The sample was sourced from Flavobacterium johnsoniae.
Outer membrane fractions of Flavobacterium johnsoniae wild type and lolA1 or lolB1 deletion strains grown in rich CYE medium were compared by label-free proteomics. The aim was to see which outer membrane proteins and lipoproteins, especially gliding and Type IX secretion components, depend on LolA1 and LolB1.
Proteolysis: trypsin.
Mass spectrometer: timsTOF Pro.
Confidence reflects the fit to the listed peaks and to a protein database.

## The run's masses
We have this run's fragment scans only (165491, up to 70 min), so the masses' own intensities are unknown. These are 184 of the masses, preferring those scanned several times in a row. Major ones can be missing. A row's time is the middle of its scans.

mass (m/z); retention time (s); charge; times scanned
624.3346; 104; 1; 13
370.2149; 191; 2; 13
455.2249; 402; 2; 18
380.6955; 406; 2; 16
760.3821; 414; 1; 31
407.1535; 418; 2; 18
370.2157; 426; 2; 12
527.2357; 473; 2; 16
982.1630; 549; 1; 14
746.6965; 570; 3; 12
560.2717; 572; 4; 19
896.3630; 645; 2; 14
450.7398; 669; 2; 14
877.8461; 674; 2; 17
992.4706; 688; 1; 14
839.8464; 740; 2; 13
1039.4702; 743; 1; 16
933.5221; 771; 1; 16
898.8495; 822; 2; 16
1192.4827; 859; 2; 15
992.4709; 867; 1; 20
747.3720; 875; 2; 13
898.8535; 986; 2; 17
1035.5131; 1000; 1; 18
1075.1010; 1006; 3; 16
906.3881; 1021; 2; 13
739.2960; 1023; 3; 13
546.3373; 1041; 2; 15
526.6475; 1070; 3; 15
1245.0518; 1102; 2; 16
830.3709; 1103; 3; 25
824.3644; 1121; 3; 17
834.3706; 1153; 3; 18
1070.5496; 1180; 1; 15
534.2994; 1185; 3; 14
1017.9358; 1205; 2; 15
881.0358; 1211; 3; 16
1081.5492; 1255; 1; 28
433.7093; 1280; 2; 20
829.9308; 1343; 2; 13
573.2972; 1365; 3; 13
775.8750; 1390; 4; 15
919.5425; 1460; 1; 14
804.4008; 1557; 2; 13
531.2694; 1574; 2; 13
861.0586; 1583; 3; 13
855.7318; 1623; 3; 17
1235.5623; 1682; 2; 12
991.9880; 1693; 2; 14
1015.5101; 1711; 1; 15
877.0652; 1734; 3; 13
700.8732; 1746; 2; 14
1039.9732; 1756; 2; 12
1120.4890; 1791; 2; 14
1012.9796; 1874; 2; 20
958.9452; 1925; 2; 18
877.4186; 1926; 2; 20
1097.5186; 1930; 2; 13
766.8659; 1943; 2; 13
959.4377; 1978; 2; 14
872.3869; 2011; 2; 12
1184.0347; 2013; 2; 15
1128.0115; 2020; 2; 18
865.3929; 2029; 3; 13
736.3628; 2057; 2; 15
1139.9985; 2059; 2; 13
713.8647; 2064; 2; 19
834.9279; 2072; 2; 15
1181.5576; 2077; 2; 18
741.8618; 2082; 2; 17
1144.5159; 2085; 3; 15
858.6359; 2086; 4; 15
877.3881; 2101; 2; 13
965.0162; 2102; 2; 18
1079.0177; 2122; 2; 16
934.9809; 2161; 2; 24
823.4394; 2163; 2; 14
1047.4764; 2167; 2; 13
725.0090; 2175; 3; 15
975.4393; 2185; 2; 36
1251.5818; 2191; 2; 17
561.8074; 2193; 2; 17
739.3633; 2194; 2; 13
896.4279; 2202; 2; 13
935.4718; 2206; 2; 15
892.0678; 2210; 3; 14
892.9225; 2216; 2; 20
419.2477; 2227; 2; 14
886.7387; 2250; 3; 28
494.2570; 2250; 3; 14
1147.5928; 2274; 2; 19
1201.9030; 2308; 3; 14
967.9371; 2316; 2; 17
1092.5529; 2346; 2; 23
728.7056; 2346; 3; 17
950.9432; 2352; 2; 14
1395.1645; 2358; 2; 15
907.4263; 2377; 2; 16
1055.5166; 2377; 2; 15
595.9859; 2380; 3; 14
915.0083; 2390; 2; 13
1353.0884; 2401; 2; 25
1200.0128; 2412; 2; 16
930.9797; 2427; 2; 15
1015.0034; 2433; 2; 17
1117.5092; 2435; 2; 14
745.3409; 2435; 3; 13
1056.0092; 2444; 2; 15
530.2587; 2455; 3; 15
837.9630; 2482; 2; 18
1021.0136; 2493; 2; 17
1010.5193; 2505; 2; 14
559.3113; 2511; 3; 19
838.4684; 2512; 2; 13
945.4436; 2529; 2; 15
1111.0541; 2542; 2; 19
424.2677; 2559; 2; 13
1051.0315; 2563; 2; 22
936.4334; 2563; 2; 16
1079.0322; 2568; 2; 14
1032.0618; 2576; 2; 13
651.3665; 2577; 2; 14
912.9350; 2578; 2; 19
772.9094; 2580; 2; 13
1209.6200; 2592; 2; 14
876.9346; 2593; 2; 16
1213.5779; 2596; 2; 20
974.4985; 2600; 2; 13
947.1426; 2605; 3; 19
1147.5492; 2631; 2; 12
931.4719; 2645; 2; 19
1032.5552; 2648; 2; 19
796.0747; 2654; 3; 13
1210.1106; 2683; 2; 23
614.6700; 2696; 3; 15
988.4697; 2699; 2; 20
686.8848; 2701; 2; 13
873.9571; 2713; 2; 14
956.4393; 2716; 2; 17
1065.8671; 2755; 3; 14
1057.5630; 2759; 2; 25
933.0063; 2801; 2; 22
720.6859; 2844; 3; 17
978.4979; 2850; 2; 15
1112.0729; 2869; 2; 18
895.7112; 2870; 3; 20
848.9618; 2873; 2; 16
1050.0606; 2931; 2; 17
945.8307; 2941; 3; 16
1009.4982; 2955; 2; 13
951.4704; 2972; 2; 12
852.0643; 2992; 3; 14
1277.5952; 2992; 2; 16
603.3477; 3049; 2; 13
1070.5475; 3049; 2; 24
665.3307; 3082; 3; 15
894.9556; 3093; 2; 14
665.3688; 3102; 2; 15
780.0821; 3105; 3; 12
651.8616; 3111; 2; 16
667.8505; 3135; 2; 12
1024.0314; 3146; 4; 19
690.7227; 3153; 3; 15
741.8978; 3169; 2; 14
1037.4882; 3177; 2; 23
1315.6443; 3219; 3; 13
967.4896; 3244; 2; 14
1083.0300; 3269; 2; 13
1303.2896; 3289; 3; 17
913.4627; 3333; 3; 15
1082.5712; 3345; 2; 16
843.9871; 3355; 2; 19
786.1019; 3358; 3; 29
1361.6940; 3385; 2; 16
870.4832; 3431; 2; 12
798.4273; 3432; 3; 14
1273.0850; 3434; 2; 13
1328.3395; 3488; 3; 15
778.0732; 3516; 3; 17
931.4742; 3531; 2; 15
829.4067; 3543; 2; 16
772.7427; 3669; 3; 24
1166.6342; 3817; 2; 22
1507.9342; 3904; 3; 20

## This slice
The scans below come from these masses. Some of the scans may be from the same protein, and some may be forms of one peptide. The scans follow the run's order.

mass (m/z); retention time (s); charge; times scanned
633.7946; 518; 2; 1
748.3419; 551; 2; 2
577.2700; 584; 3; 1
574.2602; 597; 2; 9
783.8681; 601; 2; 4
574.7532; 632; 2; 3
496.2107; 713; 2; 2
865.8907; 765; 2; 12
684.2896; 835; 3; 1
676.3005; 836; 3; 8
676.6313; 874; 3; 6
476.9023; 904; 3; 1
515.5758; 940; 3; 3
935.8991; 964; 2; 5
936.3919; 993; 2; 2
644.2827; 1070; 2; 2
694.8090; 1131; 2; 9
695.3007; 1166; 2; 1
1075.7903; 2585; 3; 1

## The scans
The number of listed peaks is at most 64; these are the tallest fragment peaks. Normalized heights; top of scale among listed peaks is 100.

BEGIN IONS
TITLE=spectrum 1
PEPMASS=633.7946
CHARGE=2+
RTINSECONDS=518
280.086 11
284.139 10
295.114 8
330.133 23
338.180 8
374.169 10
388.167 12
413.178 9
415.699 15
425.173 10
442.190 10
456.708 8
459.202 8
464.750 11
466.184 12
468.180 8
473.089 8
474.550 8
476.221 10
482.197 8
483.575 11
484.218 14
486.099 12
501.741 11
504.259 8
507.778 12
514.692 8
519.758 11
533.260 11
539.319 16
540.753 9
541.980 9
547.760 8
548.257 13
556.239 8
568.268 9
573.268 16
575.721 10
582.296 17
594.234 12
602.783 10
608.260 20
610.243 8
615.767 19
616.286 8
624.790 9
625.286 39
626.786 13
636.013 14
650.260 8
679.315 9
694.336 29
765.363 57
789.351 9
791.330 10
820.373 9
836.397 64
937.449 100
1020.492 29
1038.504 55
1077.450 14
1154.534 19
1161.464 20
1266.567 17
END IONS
Best match: NNTTAANNQYR
Certainty: very high, 99%
Lower-ranked matches: -
Peak identities:
| m/z | ion |
|---|---|
| 338.180 | y(2) |
| 694.336 | y(5) |
| 765.363 | y(6) |
| 836.397 | y(7) |
| 937.449 | y(8) |
| 1038.504 | y(9) |
| 519.758 | y(9)^2+ |
| 573.268 | b(6) |
| 1020.492 | y(9)-H2O |
| 568.268 | y(10)-NH3^2+ |
| 413.178 | b(4)-H2O |
| 484.218 | b(5)-H2O |
| 556.239 | b(6)-NH3 |
| 624.790 | parent-H2O^2+ |
| 625.286 | parent-NH3^2+ |

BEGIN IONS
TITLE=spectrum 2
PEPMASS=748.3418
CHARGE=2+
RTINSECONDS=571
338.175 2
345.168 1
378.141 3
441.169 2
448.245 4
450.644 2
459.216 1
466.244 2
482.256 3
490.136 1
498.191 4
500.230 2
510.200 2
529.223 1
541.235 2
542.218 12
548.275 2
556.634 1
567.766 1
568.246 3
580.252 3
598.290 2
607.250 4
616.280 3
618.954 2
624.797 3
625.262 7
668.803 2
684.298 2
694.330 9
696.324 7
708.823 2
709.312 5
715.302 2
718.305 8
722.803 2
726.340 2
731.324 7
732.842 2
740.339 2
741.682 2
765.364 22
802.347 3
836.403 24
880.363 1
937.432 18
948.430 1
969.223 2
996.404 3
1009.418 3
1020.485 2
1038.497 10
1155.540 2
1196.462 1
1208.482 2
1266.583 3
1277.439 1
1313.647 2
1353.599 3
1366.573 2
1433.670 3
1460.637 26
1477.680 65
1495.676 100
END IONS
Against scan 1, the neutral mass is about 229.09 Da heavier. Shared peaks include scan 1's y(5), y(6), y(7), y(8) and y(9).
Best match: QTNNTTAANNQYR
Certainty: very high, 99%
Lower-ranked matches: -
Peak identities:
| m/z | ion |
|---|---|
| 466.244 | y(3) |
| 694.330 | y(5) |
| 765.364 | y(6) |
| 836.403 | y(7) |
| 937.432 | y(8) |
| 1038.497 | y(9) |
| 1266.583 | y(11) |
| 731.324 | b(7) |
| 1020.485 | y(9)-H2O |
| 567.766 | y(10)-H2O^2+ |
| 624.797 | y(11)-H2O^2+ |
| 441.169 | b(4)-NH3 |
| 541.235 | b(5)-H2O |
| 542.218 | b(5)-NH3 |

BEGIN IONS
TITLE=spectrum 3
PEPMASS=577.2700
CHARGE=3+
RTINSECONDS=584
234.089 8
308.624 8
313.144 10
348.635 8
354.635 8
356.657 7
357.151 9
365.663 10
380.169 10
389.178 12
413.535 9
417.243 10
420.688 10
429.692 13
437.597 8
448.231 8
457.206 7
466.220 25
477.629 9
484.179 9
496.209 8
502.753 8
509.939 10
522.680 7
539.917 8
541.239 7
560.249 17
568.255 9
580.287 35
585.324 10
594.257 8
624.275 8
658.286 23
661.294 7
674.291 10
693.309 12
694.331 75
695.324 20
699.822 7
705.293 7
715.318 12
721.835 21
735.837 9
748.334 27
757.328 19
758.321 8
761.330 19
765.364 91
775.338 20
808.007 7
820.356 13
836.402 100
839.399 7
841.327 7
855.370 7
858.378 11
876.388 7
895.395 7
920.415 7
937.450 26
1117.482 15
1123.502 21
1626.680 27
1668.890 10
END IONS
Relative to scan 2, the neutral mass is about 234.12 Da heavier. The peaks in common include scan 2's y(5), y(6), y(7) and y(8).
Best match: YAQTNNTTAANNQYR
Certainty: high, 90%
Lower-ranked matches: -
Peak identities:
| m/z | ion |
|---|---|
| 580.287 | y(4) |
| 694.331 | y(5) |
| 765.364 | y(6) |
| 836.402 | y(7) |
| 937.450 | y(8) |
| 448.231 | y(3)-H2O |
| 920.415 | y(8)-NH3 |
| 568.255 | y(10)-NH3^2+ |
| 560.249 | b(5)-H2O |
| 674.291 | b(6)-H2O |
| 775.338 | b(7)-H2O |
| 876.388 | b(8)-H2O |
| 357.151 | internal-NNQ |

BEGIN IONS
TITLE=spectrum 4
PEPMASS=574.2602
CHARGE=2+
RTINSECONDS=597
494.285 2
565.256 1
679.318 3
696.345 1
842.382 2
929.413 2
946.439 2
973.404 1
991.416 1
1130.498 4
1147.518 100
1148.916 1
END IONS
Best match: SNSYSDYRR
Certainty: high, 90%
Lower-ranked matches: -
Peak identities:
| m/z | ion |
|---|---|
| 494.285 | y(3) |
| 696.345 | y(5) |
| 946.439 | y(7) |
| 973.404 | b(8) |
| 679.318 | y(5)-NH3 |
| 842.382 | y(6)-NH3 |
| 929.413 | y(7)-NH3 |
| 565.256 | parent-H2O^2+ |
| 1147.518 | parent |

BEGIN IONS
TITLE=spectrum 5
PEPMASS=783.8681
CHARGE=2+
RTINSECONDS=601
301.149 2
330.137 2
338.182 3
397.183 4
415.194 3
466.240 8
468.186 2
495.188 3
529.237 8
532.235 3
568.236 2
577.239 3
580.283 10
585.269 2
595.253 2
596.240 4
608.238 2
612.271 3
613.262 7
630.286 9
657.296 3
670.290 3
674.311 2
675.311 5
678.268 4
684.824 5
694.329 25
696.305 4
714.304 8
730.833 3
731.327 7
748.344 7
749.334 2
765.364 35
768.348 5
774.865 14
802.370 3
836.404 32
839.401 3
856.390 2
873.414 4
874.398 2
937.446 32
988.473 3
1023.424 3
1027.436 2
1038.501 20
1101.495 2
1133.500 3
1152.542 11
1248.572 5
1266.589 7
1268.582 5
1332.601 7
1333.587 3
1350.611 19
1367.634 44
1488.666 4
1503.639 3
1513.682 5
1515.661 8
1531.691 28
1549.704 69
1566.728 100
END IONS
Compared with scan 2, the neutral mass is about 71.05 Da heavier. The peaks in common include that scan's y(3), y(5), y(6), y(7), y(8), y(9) and y(11). Moved by the same mass: that scan's b(7) to 802.370 (b(8) here).
Best match: AQTNNTTAANNQYR
Certainty: very high, 99%
Lower-ranked matches: -
Peak identities:
| m/z | ion |
|---|---|
| 338.182 | y(2) |
| 466.240 | y(3) |
| 580.283 | y(4) |
| 694.329 | y(5) |
| 765.364 | y(6) |
| 836.404 | y(7) |
| 937.446 | y(8) |
| 1038.501 | y(9) |
| 1152.542 | y(10) |
| 1266.589 | y(11) |
| 1367.634 | y(12) |
| 748.344 | y(13)^2+ |
| 301.149 | b(3) |
| 415.194 | b(4) |
| 529.237 | b(5) |
| 630.286 | b(6) |
| 731.327 | b(7) |
| 802.370 | b(8) |
| 873.414 | b(9) |
| 1101.495 | b(11) |
| 1248.572 | y(11)-H2O |
| 1350.611 | y(12)-NH3 |
| 675.311 | y(12)-H2O^2+ |
| 397.183 | b(4)-H2O |
| 612.271 | b(6)-H2O |
| 613.262 | b(6)-NH3 |
| 714.304 | b(7)-NH3 |
| 856.390 | b(9)-NH3 |
| 774.865 | parent-H2O^2+ |
| 1566.728 | parent |

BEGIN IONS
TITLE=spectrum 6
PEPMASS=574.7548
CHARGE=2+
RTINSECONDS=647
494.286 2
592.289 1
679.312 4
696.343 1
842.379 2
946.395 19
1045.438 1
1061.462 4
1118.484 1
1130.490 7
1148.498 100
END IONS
Best match: SN[Deamidated]SYSDYRR
Certainty: low, 60%
Lower-ranked matches: SNSYSDYRR via the M+1 peak (very low, 10%)
Peak identities, taking the likeliest candidate:
| m/z | ion |
|---|---|
| 494.286 | y(3) |
| 696.343 | y(5) |
| 1061.462 | y(8) |
| 592.289 | y(4)-NH3 |
| 679.312 | y(5)-NH3 |
| 842.379 | y(6)-NH3 |
| 1148.498 | parent |

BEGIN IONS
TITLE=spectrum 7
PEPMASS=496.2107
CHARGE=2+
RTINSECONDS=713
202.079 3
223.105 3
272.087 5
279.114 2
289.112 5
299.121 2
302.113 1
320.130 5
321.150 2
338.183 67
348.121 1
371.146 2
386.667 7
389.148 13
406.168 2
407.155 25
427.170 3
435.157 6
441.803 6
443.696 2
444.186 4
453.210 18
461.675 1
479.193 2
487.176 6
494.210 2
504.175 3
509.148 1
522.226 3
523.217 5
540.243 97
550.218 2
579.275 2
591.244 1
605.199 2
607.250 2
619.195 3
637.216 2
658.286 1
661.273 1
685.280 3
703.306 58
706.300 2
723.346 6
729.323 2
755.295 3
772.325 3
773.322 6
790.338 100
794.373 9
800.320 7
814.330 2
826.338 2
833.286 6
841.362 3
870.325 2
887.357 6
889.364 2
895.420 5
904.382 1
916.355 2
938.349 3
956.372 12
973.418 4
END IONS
Relative to scan 4, this peptide measures about 156.10 Da lighter. Shifted by that mass: scan 4's y(3) to 338.183 (y(2) here), y(5) to 540.243 (y(4) here), y(7) to 790.338 (y(6) here).
Best match: SNSYSDYR
Certainty: very high, 99%
Lower-ranked matches: -
Peak identities:
| m/z | ion |
|---|---|
| 338.183 | y(2) |
| 453.210 | y(3) |
| 540.243 | y(4) |
| 703.306 | y(5) |
| 790.338 | y(6) |
| 904.382 | y(7) |
| 289.112 | b(3) |
| 522.226 | y(4)-H2O |
| 523.217 | y(4)-NH3 |
| 772.325 | y(6)-H2O |
| 386.667 | y(6)-H2O^2+ |
| 887.357 | y(7)-NH3 |
| 444.186 | y(7)-NH3^2+ |
| 272.087 | b(3)-NH3 |
| 637.216 | b(6)-NH3 |

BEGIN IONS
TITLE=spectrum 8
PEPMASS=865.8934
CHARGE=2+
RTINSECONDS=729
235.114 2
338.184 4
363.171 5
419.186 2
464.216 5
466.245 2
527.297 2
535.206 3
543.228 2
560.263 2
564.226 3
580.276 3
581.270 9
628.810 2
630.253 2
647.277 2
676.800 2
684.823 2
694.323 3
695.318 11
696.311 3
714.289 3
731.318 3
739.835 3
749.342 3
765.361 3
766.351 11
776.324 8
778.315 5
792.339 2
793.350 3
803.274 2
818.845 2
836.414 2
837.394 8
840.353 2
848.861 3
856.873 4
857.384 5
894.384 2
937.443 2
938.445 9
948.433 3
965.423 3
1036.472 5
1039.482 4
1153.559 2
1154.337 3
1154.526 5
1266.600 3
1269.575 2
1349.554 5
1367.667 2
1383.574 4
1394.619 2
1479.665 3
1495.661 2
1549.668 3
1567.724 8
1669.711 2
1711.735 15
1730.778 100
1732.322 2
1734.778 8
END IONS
Against scan 3, the neutral mass is about 0.98 Da heavier. Moved by the same mass: that scan's y(4) to 581.270, y(5) to 695.318, y(6) to 766.351, y(7) to 837.394, y(8) to 938.445.
Best match: YAQTNNTTAANN[Deamidated]QYR
Certainty: high, 85%
Lower-ranked matches: YAQTNNTTAAN[Deamidated]NQYR (very low, 10%)
Peak identities, taking the likeliest candidate:
| m/z | ion |
|---|---|
| 338.184 | y(2) |
| 466.245 | y(3) |
| 581.270 | y(4) |
| 695.318 | y(5) |
| 766.351 | y(6) |
| 837.394 | y(7) |
| 938.445 | y(8) |
| 1039.482 | y(9) |
| 684.823 | y(12)^2+ |
| 1567.724 | y(14) |
| 363.171 | b(3) |
| 464.216 | b(4) |
| 793.350 | b(7) |
| 894.384 | b(8) |
| 965.423 | b(9) |
| 1036.472 | b(10) |
| 1479.665 | y(13)-NH3 |
| 739.835 | y(13)-H2O^2+ |
| 776.324 | b(7)-NH3 |
| 765.361 | a(7) |
| 937.443 | a(9) |
| 856.873 | parent-H2O^2+ |
| 857.384 | parent-NH3^2+ |
| 1730.778 | parent |

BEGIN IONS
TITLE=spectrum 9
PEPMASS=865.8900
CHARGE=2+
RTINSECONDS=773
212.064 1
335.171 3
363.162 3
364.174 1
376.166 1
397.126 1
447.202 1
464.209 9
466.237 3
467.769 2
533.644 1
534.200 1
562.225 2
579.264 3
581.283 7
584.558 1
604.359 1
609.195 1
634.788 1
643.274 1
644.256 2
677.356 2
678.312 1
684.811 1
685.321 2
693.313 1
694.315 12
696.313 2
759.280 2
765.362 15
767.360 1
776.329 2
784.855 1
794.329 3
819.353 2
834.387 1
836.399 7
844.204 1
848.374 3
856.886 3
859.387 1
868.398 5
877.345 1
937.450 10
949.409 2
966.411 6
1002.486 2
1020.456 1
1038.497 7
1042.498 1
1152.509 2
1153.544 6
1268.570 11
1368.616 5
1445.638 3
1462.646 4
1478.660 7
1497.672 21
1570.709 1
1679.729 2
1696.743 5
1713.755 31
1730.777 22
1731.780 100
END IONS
Same precursor as scan 8. A modification may sit on another residue here, which would move the fragments between the two sites. Recurring here: scan 8's b(3), b(4), y(3) and y(12)^2+.
Best match: YAQTN[Deamidated]NTTAANNQYR
Certainty: low, 60%
Lower-ranked matches: YAQTNN[Deamidated]TTAANNQYR (low, 40%)
Peak identities, taking the likeliest candidate:
| m/z | ion |
|---|---|
| 466.237 | y(3) |
| 694.315 | y(5) |
| 765.362 | y(6) |
| 836.399 | y(7) |
| 937.450 | y(8) |
| 1038.497 | y(9) |
| 1368.616 | y(12) |
| 684.811 | y(12)^2+ |
| 363.162 | b(3) |
| 464.209 | b(4) |
| 794.329 | b(7) |
| 966.411 | b(9) |
| 1478.660 | y(13)-H2O |
| 562.225 | b(5)-NH3 |
| 776.329 | b(7)-H2O |
| 335.171 | a(3) |
| 856.886 | parent-H2O^2+ |
| 1730.777 | parent |

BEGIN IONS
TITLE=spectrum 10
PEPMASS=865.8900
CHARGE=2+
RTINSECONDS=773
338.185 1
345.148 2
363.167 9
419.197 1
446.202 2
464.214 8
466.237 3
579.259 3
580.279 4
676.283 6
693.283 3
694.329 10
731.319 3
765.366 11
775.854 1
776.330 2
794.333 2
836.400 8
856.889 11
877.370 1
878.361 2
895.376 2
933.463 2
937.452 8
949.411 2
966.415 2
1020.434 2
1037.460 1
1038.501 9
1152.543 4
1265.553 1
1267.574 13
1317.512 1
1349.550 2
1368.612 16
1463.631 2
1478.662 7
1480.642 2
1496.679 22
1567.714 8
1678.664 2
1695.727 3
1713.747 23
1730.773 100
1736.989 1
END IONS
The same precursor as scan 8. A modification may sit on another residue here, which would move the fragments between the two sites. The peaks in common include that scan's b(3), b(4), y(2), y(3) and y(14).
Best match: YAQTN[Deamidated]NTTAANNQYR
Certainty: very high, 98%
Lower-ranked matches: -
Peak identities:
| m/z | ion |
|---|---|
| 338.185 | y(2) |
| 466.237 | y(3) |
| 580.279 | y(4) |
| 694.329 | y(5) |
| 765.366 | y(6) |
| 836.400 | y(7) |
| 937.452 | y(8) |
| 1038.501 | y(9) |
| 1152.543 | y(10) |
| 1267.574 | y(11) |
| 1368.612 | y(12) |
| 1496.679 | y(13) |
| 1567.714 | y(14) |
| 363.167 | b(3) |
| 464.214 | b(4) |
| 693.283 | b(6) |
| 794.333 | b(7) |
| 895.376 | b(8) |
| 966.415 | b(9) |
| 1037.460 | b(10) |
| 1265.553 | b(12) |
| 1478.662 | y(13)-H2O |
| 775.854 | y(14)-NH3^2+ |
| 446.202 | b(4)-H2O |
| 776.330 | b(7)-H2O |
| 877.370 | b(8)-H2O |
| 878.361 | b(8)-NH3 |
| 1020.434 | b(10)-NH3 |
| 856.889 | parent-H2O^2+ |
| 1730.773 | parent |

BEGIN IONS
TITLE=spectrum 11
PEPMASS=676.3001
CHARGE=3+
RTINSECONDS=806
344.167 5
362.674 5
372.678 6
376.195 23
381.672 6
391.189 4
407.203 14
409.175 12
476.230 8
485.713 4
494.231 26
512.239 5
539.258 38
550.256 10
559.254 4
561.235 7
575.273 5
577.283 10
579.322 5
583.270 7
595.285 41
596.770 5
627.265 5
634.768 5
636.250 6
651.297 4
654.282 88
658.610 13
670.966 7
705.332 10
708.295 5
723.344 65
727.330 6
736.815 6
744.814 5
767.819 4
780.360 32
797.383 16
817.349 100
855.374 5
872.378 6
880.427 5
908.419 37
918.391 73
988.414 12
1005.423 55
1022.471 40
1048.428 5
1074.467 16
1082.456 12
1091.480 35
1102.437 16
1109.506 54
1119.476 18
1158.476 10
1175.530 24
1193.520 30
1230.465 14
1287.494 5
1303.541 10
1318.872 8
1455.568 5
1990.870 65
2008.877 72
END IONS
Best match: RSYSTQGQNSTYDYSNR
Certainty: very high, 99%
Lower-ranked matches: -
Peak identities:
| m/z | ion |
|---|---|
| 376.195 | y(3) |
| 539.258 | y(4) |
| 654.282 | y(5) |
| 817.349 | y(6) |
| 409.175 | y(6)^2+ |
| 918.391 | y(7) |
| 1005.423 | y(8) |
| 1119.476 | y(9) |
| 407.203 | b(3) |
| 494.231 | b(4) |
| 595.285 | b(5) |
| 723.344 | b(6) |
| 780.360 | b(7) |
| 908.419 | b(8) |
| 1022.471 | b(9) |
| 1109.506 | b(10) |
| 744.814 | b(13)^2+ |
| 988.414 | y(8)-NH3 |
| 1102.437 | y(9)-NH3 |
| 708.295 | y(12)-NH3^2+ |
| 476.230 | b(4)-H2O |
| 577.283 | b(5)-H2O |
| 705.332 | b(6)-H2O |
| 1091.480 | b(10)-H2O |
| 1193.520 | b(11)-NH3 |
| 596.770 | b(11)-H2O^2+ |
| 880.427 | a(8) |

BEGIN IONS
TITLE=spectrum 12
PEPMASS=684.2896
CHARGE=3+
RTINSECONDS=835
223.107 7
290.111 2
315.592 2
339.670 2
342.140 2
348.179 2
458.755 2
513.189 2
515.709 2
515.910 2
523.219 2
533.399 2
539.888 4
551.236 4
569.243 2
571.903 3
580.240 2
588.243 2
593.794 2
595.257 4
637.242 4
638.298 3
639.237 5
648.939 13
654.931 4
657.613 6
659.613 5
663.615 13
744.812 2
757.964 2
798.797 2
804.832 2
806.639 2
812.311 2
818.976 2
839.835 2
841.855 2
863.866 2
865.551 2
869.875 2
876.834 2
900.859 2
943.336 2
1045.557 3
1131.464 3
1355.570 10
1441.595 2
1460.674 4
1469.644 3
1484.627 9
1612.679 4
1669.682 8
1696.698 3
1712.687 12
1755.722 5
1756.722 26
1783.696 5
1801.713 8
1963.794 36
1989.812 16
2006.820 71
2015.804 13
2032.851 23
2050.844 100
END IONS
Best match: SYSTQGQNSTYDYSNRR + an aluminium ion in place of three protons (+23.958 Da) (site open)
Certainty: very low, 30%
Lower-ranked matches: -
Peak identities:
| m/z | ion |
|---|---|
| 348.179 | y(5)^2+ |
| 1484.627 | y(12) |
| 1612.679 | y(13) |
| 1963.794 | y(16) |
| 339.670 | y(5)-NH3^2+ |
| 1696.698 | y(14)-NH3 |
| 1783.696 | y(15)-NH3 |
| 223.107 | a(2) |
| 2050.844 | parent |

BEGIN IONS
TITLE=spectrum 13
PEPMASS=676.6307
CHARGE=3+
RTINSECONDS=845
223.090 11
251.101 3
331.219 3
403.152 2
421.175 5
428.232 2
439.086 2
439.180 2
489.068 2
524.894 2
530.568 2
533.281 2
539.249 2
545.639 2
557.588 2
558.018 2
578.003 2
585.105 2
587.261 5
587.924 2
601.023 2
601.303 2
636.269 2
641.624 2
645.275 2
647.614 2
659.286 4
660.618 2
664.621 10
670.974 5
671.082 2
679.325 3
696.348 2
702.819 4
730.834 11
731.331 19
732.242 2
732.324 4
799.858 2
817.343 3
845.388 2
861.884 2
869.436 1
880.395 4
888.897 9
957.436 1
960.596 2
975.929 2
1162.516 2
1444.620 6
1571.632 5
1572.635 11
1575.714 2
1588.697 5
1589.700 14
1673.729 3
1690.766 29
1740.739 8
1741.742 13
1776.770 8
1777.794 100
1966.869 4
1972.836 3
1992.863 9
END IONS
Best match: SYSTQGQNSTYDYSN[Deamidated]RR
Certainty: high, 95%
Lower-ranked matches: -
Peak identities:
| m/z | ion |
|---|---|
| 331.219 | y(2) |
| 533.281 | y(4) |
| 696.348 | y(5) |
| 1162.516 | y(9) |
| 702.819 | y(11)^2+ |
| 731.331 | y(12)^2+ |
| 1589.700 | y(13) |
| 1690.766 | y(14) |
| 1777.794 | y(15) |
| 251.101 | b(2) |
| 439.180 | b(4) |
| 679.325 | y(5)-NH3 |
| 1444.620 | y(12)-NH3 |
| 1673.729 | y(14)-NH3 |
| 880.395 | y(15)-H2O^2+ |
| 421.175 | b(4)-H2O |

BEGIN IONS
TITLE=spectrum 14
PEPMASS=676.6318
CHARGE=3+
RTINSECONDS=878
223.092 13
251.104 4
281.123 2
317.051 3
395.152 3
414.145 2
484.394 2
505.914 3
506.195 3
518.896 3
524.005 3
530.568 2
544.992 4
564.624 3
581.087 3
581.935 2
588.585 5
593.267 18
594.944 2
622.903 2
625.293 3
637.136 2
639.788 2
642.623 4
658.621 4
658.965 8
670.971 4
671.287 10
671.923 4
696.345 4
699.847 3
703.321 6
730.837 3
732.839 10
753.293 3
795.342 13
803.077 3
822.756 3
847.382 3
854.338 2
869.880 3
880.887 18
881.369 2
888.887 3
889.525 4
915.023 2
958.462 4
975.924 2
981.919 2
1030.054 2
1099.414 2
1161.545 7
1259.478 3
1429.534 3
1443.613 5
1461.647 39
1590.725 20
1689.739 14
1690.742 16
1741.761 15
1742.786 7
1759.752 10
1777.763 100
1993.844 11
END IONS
Best match: no reliable match

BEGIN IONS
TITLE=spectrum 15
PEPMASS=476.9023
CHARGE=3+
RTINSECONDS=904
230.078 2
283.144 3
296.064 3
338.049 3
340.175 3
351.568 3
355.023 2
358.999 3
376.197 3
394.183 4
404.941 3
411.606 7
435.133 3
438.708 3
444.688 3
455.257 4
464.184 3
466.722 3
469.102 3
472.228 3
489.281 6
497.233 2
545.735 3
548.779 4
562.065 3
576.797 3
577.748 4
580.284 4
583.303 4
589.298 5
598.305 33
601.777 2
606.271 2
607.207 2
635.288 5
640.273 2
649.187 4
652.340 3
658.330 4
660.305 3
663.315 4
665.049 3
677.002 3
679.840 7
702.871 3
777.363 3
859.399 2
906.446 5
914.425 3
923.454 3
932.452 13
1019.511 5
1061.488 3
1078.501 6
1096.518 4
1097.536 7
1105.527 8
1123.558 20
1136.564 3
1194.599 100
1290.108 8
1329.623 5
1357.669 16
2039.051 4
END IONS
Best match: AYASNRNYLSNR
Certainty: very high, 99%
Lower-ranked matches: -
Peak identities:
| m/z | ion |
|---|---|
| 376.197 | y(3) |
| 489.281 | y(4) |
| 652.340 | y(5) |
| 1123.558 | y(9) |
| 1194.599 | y(10) |
| 1357.669 | y(11) |
| 663.315 | b(6) |
| 777.363 | b(7) |
| 1019.511 | y(8)-NH3 |
| 589.298 | y(10)-NH3^2+ |
| 472.228 | internal-SNRN |

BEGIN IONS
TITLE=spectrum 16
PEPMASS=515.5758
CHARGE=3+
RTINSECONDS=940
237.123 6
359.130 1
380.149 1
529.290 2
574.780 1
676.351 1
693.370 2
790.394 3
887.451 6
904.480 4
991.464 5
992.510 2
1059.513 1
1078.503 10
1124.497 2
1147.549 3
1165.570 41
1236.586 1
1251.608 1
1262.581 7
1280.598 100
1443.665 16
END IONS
Best match: TYDSSSPNFTNRR
Certainty: high, 90%
Lower-ranked matches: -
Peak identities:
| m/z | ion |
|---|---|
| 693.370 | y(5) |
| 904.480 | y(7) |
| 1165.570 | y(10) |
| 1280.598 | y(11) |
| 1443.665 | y(12) |
| 380.149 | b(3) |
| 529.290 | y(4)-NH3 |
| 676.351 | y(5)-NH3 |
| 790.394 | y(6)-NH3 |
| 887.451 | y(7)-NH3 |
| 1147.549 | y(10)-H2O |
| 574.780 | y(10)-NH3^2+ |
| 1262.581 | y(11)-H2O |
| 237.123 | a(2) |

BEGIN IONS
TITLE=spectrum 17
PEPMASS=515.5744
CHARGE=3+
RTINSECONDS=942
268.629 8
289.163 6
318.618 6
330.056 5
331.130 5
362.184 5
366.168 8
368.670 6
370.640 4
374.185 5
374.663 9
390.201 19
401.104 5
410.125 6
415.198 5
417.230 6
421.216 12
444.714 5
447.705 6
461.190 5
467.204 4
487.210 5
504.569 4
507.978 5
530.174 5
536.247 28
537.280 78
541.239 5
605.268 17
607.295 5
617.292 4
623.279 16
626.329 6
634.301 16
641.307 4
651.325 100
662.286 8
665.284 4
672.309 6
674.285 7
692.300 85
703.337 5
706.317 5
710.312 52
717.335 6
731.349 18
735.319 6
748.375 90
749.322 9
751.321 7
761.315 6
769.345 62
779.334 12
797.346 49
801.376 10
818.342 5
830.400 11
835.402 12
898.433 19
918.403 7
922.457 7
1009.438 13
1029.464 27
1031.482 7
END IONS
Best match: RTYDSSSPNFTNR
Certainty: very high, 99%
Lower-ranked matches: -
Peak identities:
| m/z | ion |
|---|---|
| 289.163 | y(2) |
| 537.280 | y(4) |
| 651.325 | y(5) |
| 748.375 | y(6) |
| 835.402 | y(7) |
| 421.216 | b(3) |
| 536.247 | b(4) |
| 268.629 | b(4)^2+ |
| 623.279 | b(5) |
| 710.312 | b(6) |
| 797.346 | b(7) |
| 447.705 | b(8)^2+ |
| 634.301 | y(5)-NH3 |
| 731.349 | y(6)-NH3 |
| 605.268 | b(5)-H2O |
| 692.300 | b(6)-H2O |
| 779.334 | b(7)-H2O |
| 769.345 | a(7) |

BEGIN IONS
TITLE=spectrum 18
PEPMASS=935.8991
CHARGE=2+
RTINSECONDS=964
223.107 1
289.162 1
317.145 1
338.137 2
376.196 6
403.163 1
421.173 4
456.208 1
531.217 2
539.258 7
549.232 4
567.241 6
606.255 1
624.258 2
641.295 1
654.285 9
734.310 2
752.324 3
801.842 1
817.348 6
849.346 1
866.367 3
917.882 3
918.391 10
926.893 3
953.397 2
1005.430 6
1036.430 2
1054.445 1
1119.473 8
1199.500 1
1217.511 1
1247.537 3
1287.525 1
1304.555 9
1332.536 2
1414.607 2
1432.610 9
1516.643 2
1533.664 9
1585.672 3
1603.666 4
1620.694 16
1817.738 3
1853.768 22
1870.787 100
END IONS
Against scan 11, the neutral mass is about 156.09 Da lighter. The peaks in common include scan 11's y(3), y(4), y(5), y(6), y(7), y(8) and y(9). Moved by the same mass: that scan's b(4) to 338.137 (b(3) here), b(6) to 567.241 (b(5) here), b(7) to 624.258 (b(6) here), b(8) to 752.324 (b(7) here), b(9) to 866.367 (b(8) here).
Best match: SYSTQGQNSTYDYSNR
Certainty: very high, 99%
Lower-ranked matches: -
Peak identities:
| m/z | ion |
|---|---|
| 289.162 | y(2) |
| 376.196 | y(3) |
| 539.258 | y(4) |
| 654.285 | y(5) |
| 817.348 | y(6) |
| 918.391 | y(7) |
| 1005.430 | y(8) |
| 1119.473 | y(9) |
| 1247.537 | y(10) |
| 1304.555 | y(11) |
| 1432.610 | y(12) |
| 1533.664 | y(13) |
| 1620.694 | y(14) |
| 338.137 | b(3) |
| 567.241 | b(5) |
| 624.258 | b(6) |
| 752.324 | b(7) |
| 866.367 | b(8) |
| 953.397 | b(9) |
| 1054.445 | b(10) |
| 1217.511 | b(11) |
| 1332.536 | b(12) |
| 1287.525 | y(11)-NH3 |
| 1414.607 | y(12)-H2O |
| 1516.643 | y(13)-NH3 |
| 1603.666 | y(14)-NH3 |
| 801.842 | y(14)-H2O^2+ |
| 421.173 | b(4)-H2O |
| 549.232 | b(5)-H2O |
| 606.255 | b(6)-H2O |
| 734.310 | b(7)-H2O |
| 849.346 | b(8)-NH3 |
| 1036.430 | b(10)-H2O |
| 1199.500 | b(11)-H2O |
| 223.107 | a(2) |
| 926.893 | parent-H2O^2+ |
| 1870.787 | parent |
| 317.145 | internal-STQ |

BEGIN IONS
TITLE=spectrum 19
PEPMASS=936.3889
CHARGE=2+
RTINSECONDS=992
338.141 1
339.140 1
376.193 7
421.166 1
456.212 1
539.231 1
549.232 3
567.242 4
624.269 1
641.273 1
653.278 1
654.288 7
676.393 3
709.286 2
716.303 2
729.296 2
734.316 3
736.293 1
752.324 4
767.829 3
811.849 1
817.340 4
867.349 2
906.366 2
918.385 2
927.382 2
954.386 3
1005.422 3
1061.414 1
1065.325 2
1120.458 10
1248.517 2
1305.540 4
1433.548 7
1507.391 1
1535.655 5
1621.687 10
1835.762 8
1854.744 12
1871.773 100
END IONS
Compared with scan 18, this peptide measures about 0.98 Da heavier. The peaks in common include scan 18's b(5), b(6), b(7), y(3), y(5), y(6), y(7) and y(8). Shifted by that mass: that scan's b(8) to 867.349, b(9) to 954.386, y(9) to 1120.458, y(10) to 1248.517, y(11) to 1305.540.
Best match: SYSTQGQN[Deamidated]STYDYSNR
Certainty: very high, 99%
Lower-ranked matches: -
Peak identities:
| m/z | ion |
|---|---|
| 376.193 | y(3) |
| 654.288 | y(5) |
| 817.340 | y(6) |
| 918.385 | y(7) |
| 1005.422 | y(8) |
| 1120.458 | y(9) |
| 1248.517 | y(10) |
| 1305.540 | y(11) |
| 653.278 | y(11)^2+ |
| 767.829 | y(13)^2+ |
| 1621.687 | y(14) |
| 338.141 | b(3) |
| 567.242 | b(5) |
| 624.269 | b(6) |
| 752.324 | b(7) |
| 867.349 | b(8) |
| 954.386 | b(9) |
| 421.166 | b(4)-H2O |
| 549.232 | b(5)-H2O |
| 734.316 | b(7)-H2O |
| 927.382 | parent-H2O^2+ |
| 1871.773 | parent |

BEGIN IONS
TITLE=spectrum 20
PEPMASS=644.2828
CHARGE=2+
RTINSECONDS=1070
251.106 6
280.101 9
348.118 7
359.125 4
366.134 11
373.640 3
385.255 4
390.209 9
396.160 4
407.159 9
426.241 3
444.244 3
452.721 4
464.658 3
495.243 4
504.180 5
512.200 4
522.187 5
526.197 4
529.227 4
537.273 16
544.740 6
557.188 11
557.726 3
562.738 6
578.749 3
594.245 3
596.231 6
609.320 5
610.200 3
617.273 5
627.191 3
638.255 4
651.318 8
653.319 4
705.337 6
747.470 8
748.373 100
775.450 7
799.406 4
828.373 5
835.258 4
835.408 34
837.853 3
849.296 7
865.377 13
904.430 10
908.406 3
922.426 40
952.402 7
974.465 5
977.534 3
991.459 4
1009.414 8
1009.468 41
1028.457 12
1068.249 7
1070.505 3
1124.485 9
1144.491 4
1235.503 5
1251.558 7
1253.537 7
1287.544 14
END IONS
Relative to scan 17, this peptide measures about 257.15 Da lighter. Recurring here: scan 17's y(4), y(5), y(6) and y(7). Moved by the same mass: that scan's b(5) to 366.134 (b(3) here).
Best match: YDSSSPNFTNR
Certainty: very high, 99%
Lower-ranked matches: -
Peak identities:
| m/z | ion |
|---|---|
| 390.209 | y(3) |
| 537.273 | y(4) |
| 651.318 | y(5) |
| 748.373 | y(6) |
| 835.408 | y(7) |
| 922.426 | y(8) |
| 1009.468 | y(9) |
| 1124.485 | y(10) |
| 366.134 | b(3) |
| 904.430 | y(8)-H2O |
| 452.721 | y(8)-H2O^2+ |
| 991.459 | y(9)-H2O |
| 348.118 | b(3)-H2O |
| 522.187 | b(5)-H2O |
| 251.106 | a(2) |

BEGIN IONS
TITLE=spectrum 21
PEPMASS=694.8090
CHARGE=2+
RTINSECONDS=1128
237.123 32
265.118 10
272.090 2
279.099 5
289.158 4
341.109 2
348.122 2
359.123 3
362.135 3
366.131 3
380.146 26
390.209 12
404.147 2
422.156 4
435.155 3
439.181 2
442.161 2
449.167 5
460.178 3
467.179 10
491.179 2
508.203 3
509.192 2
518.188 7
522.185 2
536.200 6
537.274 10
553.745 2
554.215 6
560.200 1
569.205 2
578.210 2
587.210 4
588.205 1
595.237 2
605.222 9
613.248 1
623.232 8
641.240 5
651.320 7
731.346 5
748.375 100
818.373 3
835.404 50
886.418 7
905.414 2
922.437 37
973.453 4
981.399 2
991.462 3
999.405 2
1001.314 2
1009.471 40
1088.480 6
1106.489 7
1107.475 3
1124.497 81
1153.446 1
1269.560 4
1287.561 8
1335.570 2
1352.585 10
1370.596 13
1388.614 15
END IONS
Against scan 20, this peptide measures about 101.05 Da heavier. Shared peaks include that scan's y(3), y(4), y(5), y(6), y(7), y(8), y(9) and y(10). Shifted by that mass: scan 20's b(3) to 467.179 (b(4) here).
Best match: TYDSSSPNFTNR
Certainty: very high, 99%
Lower-ranked matches: -
Peak identities:
| m/z | ion |
|---|---|
| 289.158 | y(2) |
| 390.209 | y(3) |
| 537.274 | y(4) |
| 651.320 | y(5) |
| 748.375 | y(6) |
| 835.404 | y(7) |
| 922.437 | y(8) |
| 1009.471 | y(9) |
| 1124.497 | y(10) |
| 1287.561 | y(11) |
| 265.118 | b(2) |
| 380.146 | b(3) |
| 467.179 | b(4) |
| 554.215 | b(5) |
| 641.240 | b(6) |
| 999.405 | b(9) |
| 731.346 | y(6)-NH3 |
| 818.373 | y(7)-NH3 |
| 905.414 | y(8)-NH3 |
| 991.462 | y(9)-H2O |
| 1106.489 | y(10)-H2O |
| 1107.475 | y(10)-NH3 |
| 553.745 | y(10)-H2O^2+ |
| 1269.560 | y(11)-H2O |
| 362.135 | b(3)-H2O |
| 449.167 | b(4)-H2O |
| 536.200 | b(5)-H2O |
| 623.232 | b(6)-H2O |
| 981.399 | b(9)-H2O |
| 237.123 | a(2) |
| 439.181 | a(4) |
| 613.248 | a(6) |
| 1388.614 | parent |
| 279.099 | internal-YD |
| 366.131 | internal-YDS |

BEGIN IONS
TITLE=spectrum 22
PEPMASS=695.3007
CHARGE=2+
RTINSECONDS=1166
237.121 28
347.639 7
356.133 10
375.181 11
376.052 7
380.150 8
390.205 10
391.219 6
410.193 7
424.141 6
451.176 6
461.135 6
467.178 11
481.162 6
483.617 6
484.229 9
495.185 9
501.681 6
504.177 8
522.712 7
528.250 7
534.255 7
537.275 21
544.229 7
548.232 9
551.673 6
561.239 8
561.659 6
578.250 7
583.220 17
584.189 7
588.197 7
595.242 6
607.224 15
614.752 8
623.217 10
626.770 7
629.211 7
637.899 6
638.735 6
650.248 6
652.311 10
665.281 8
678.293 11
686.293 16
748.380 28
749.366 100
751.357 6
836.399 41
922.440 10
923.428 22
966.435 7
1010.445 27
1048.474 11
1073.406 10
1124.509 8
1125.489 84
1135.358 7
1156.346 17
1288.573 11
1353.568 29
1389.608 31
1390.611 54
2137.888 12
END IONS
Against scan 21, the neutral mass is about 0.98 Da heavier. Shared peaks include that scan's b(3), b(4), y(3) and y(4). Moved by the same mass: that scan's y(5) to 652.311, y(6) to 749.366, y(7) to 836.399, y(8) to 923.428, y(9) to 1010.445.
Best match: TYDSSSPN[Deamidated]FTNR
Certainty: very high, 98%
Lower-ranked matches: -
Peak identities:
| m/z | ion |
|---|---|
| 390.205 | y(3) |
| 537.275 | y(4) |
| 652.311 | y(5) |
| 749.366 | y(6) |
| 375.181 | y(6)^2+ |
| 836.399 | y(7) |
| 923.428 | y(8) |
| 1010.445 | y(9) |
| 1125.489 | y(10) |
| 1288.573 | y(11) |
| 380.150 | b(3) |
| 467.178 | b(4) |
| 410.193 | y(7)-NH3^2+ |
| 237.121 | a(2) |
| 686.293 | parent-H2O^2+ |
| 1389.608 | parent |

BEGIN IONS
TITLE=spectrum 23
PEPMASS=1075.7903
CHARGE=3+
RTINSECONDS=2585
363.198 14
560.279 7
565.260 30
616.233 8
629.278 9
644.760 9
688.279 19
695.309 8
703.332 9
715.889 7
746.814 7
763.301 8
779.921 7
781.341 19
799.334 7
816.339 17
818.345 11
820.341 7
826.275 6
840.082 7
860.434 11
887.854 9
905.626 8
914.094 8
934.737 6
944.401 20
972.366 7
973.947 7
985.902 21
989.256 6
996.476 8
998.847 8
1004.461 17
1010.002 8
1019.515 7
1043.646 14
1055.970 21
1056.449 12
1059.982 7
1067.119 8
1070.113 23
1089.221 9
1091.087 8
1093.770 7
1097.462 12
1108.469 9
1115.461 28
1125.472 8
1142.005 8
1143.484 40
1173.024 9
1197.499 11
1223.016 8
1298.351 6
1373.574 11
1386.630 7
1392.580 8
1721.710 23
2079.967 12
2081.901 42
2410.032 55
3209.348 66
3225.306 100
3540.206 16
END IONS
Best match: SLQEDDQPTEIFTDVDNYGNYSESDSTR
Certainty: high, 90%
Lower-ranked matches: -
Peak identities:
| m/z | ion |
|---|---|
| 363.198 | y(3) |
| 565.260 | y(5) |
| 781.341 | y(7) |
| 944.401 | y(8) |
| 1115.461 | y(10) |
| 1392.580 | y(12) |
| 1721.710 | y(15) |
| 2410.032 | y(21) |
| 688.279 | b(6) |
| 816.339 | b(7) |
| 1143.484 | b(10) |
| 1097.462 | y(10)-H2O |
| 1125.472 | b(10)-H2O |
| 1386.630 | b(12)-NH3 |
| 1070.113 | parent-NH3^3+ |

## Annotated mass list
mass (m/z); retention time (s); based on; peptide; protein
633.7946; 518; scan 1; NNTTAANNQYR; Vitellogenin II (A0A1M5JG88)
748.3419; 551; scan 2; QTNNTTAANNQYR; Vitellogenin II (A0A1M5JG88)
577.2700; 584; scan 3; YAQTNNTTAANNQYR; Vitellogenin II (A0A1M5JG88)
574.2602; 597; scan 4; SNSYSDYRR; Vitellogenin II (A0A1M5JG88)
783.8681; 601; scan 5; AQTNNTTAANNQYR; Vitellogenin II (A0A1M5JG88)
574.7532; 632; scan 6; SN[Deamidated]SYSDYRR (uncertain); Vitellogenin II (A0A1M5JG88), if the peptide is right
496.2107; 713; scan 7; SNSYSDYR; Vitellogenin II (A0A1M5JG88)
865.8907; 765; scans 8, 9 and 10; YAQTN[Deamidated]NTTAANNQYR; Vitellogenin II (A0A1M5JG88)
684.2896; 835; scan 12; SYSTQGQNSTYDYSNRR with an aluminium ion in place of three protons (+23.958 Da); the site is not settled (only a guess); Vitellogenin II (A0A1M5JG88), if the peptide is right
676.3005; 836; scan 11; RSYSTQGQNSTYDYSNR; Vitellogenin II (A0A1M5JG88)
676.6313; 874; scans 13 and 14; SYSTQGQNSTYDYSN[Deamidated]RR; Vitellogenin II (A0A1M5JG88)
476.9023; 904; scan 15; AYASNRNYLSNR; Vitellogenin II (A0A1M5JG88)
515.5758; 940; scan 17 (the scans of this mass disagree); RTYDSSSPNFTNR; Vitellogenin II (A0A1M5JG88)
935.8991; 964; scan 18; SYSTQGQNSTYDYSNR; Vitellogenin II (A0A1M5JG88)
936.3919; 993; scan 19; SYSTQGQN[Deamidated]STYDYSNR; Vitellogenin II (A0A1M5JG88)
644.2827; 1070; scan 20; YDSSSPNFTNR; Vitellogenin II (A0A1M5JG88)
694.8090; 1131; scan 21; TYDSSSPNFTNR; Vitellogenin II (A0A1M5JG88)
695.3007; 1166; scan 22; TYDSSSPN[Deamidated]FTNR; Vitellogenin II (A0A1M5JG88)
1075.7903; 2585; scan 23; SLQEDDQPTEIFTDVDNYGNYSESDSTR; Vitellogenin II (A0A1M5JG88)

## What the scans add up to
- Scans 1, 2, 3, 4, 5, 7, 8, 9, 10, 11, 13, 15, 16, 17, 18, 19, 20, 21, 22 and 23: 15 peptides of Vitellogenin II (SAMN05444388_102518, A0A1M5JG88). These scans cover residues 49-63, 68-95, 203-214, 239-247 and 254-284 of its 343 residues. Scans 6 and 12 may belong here too.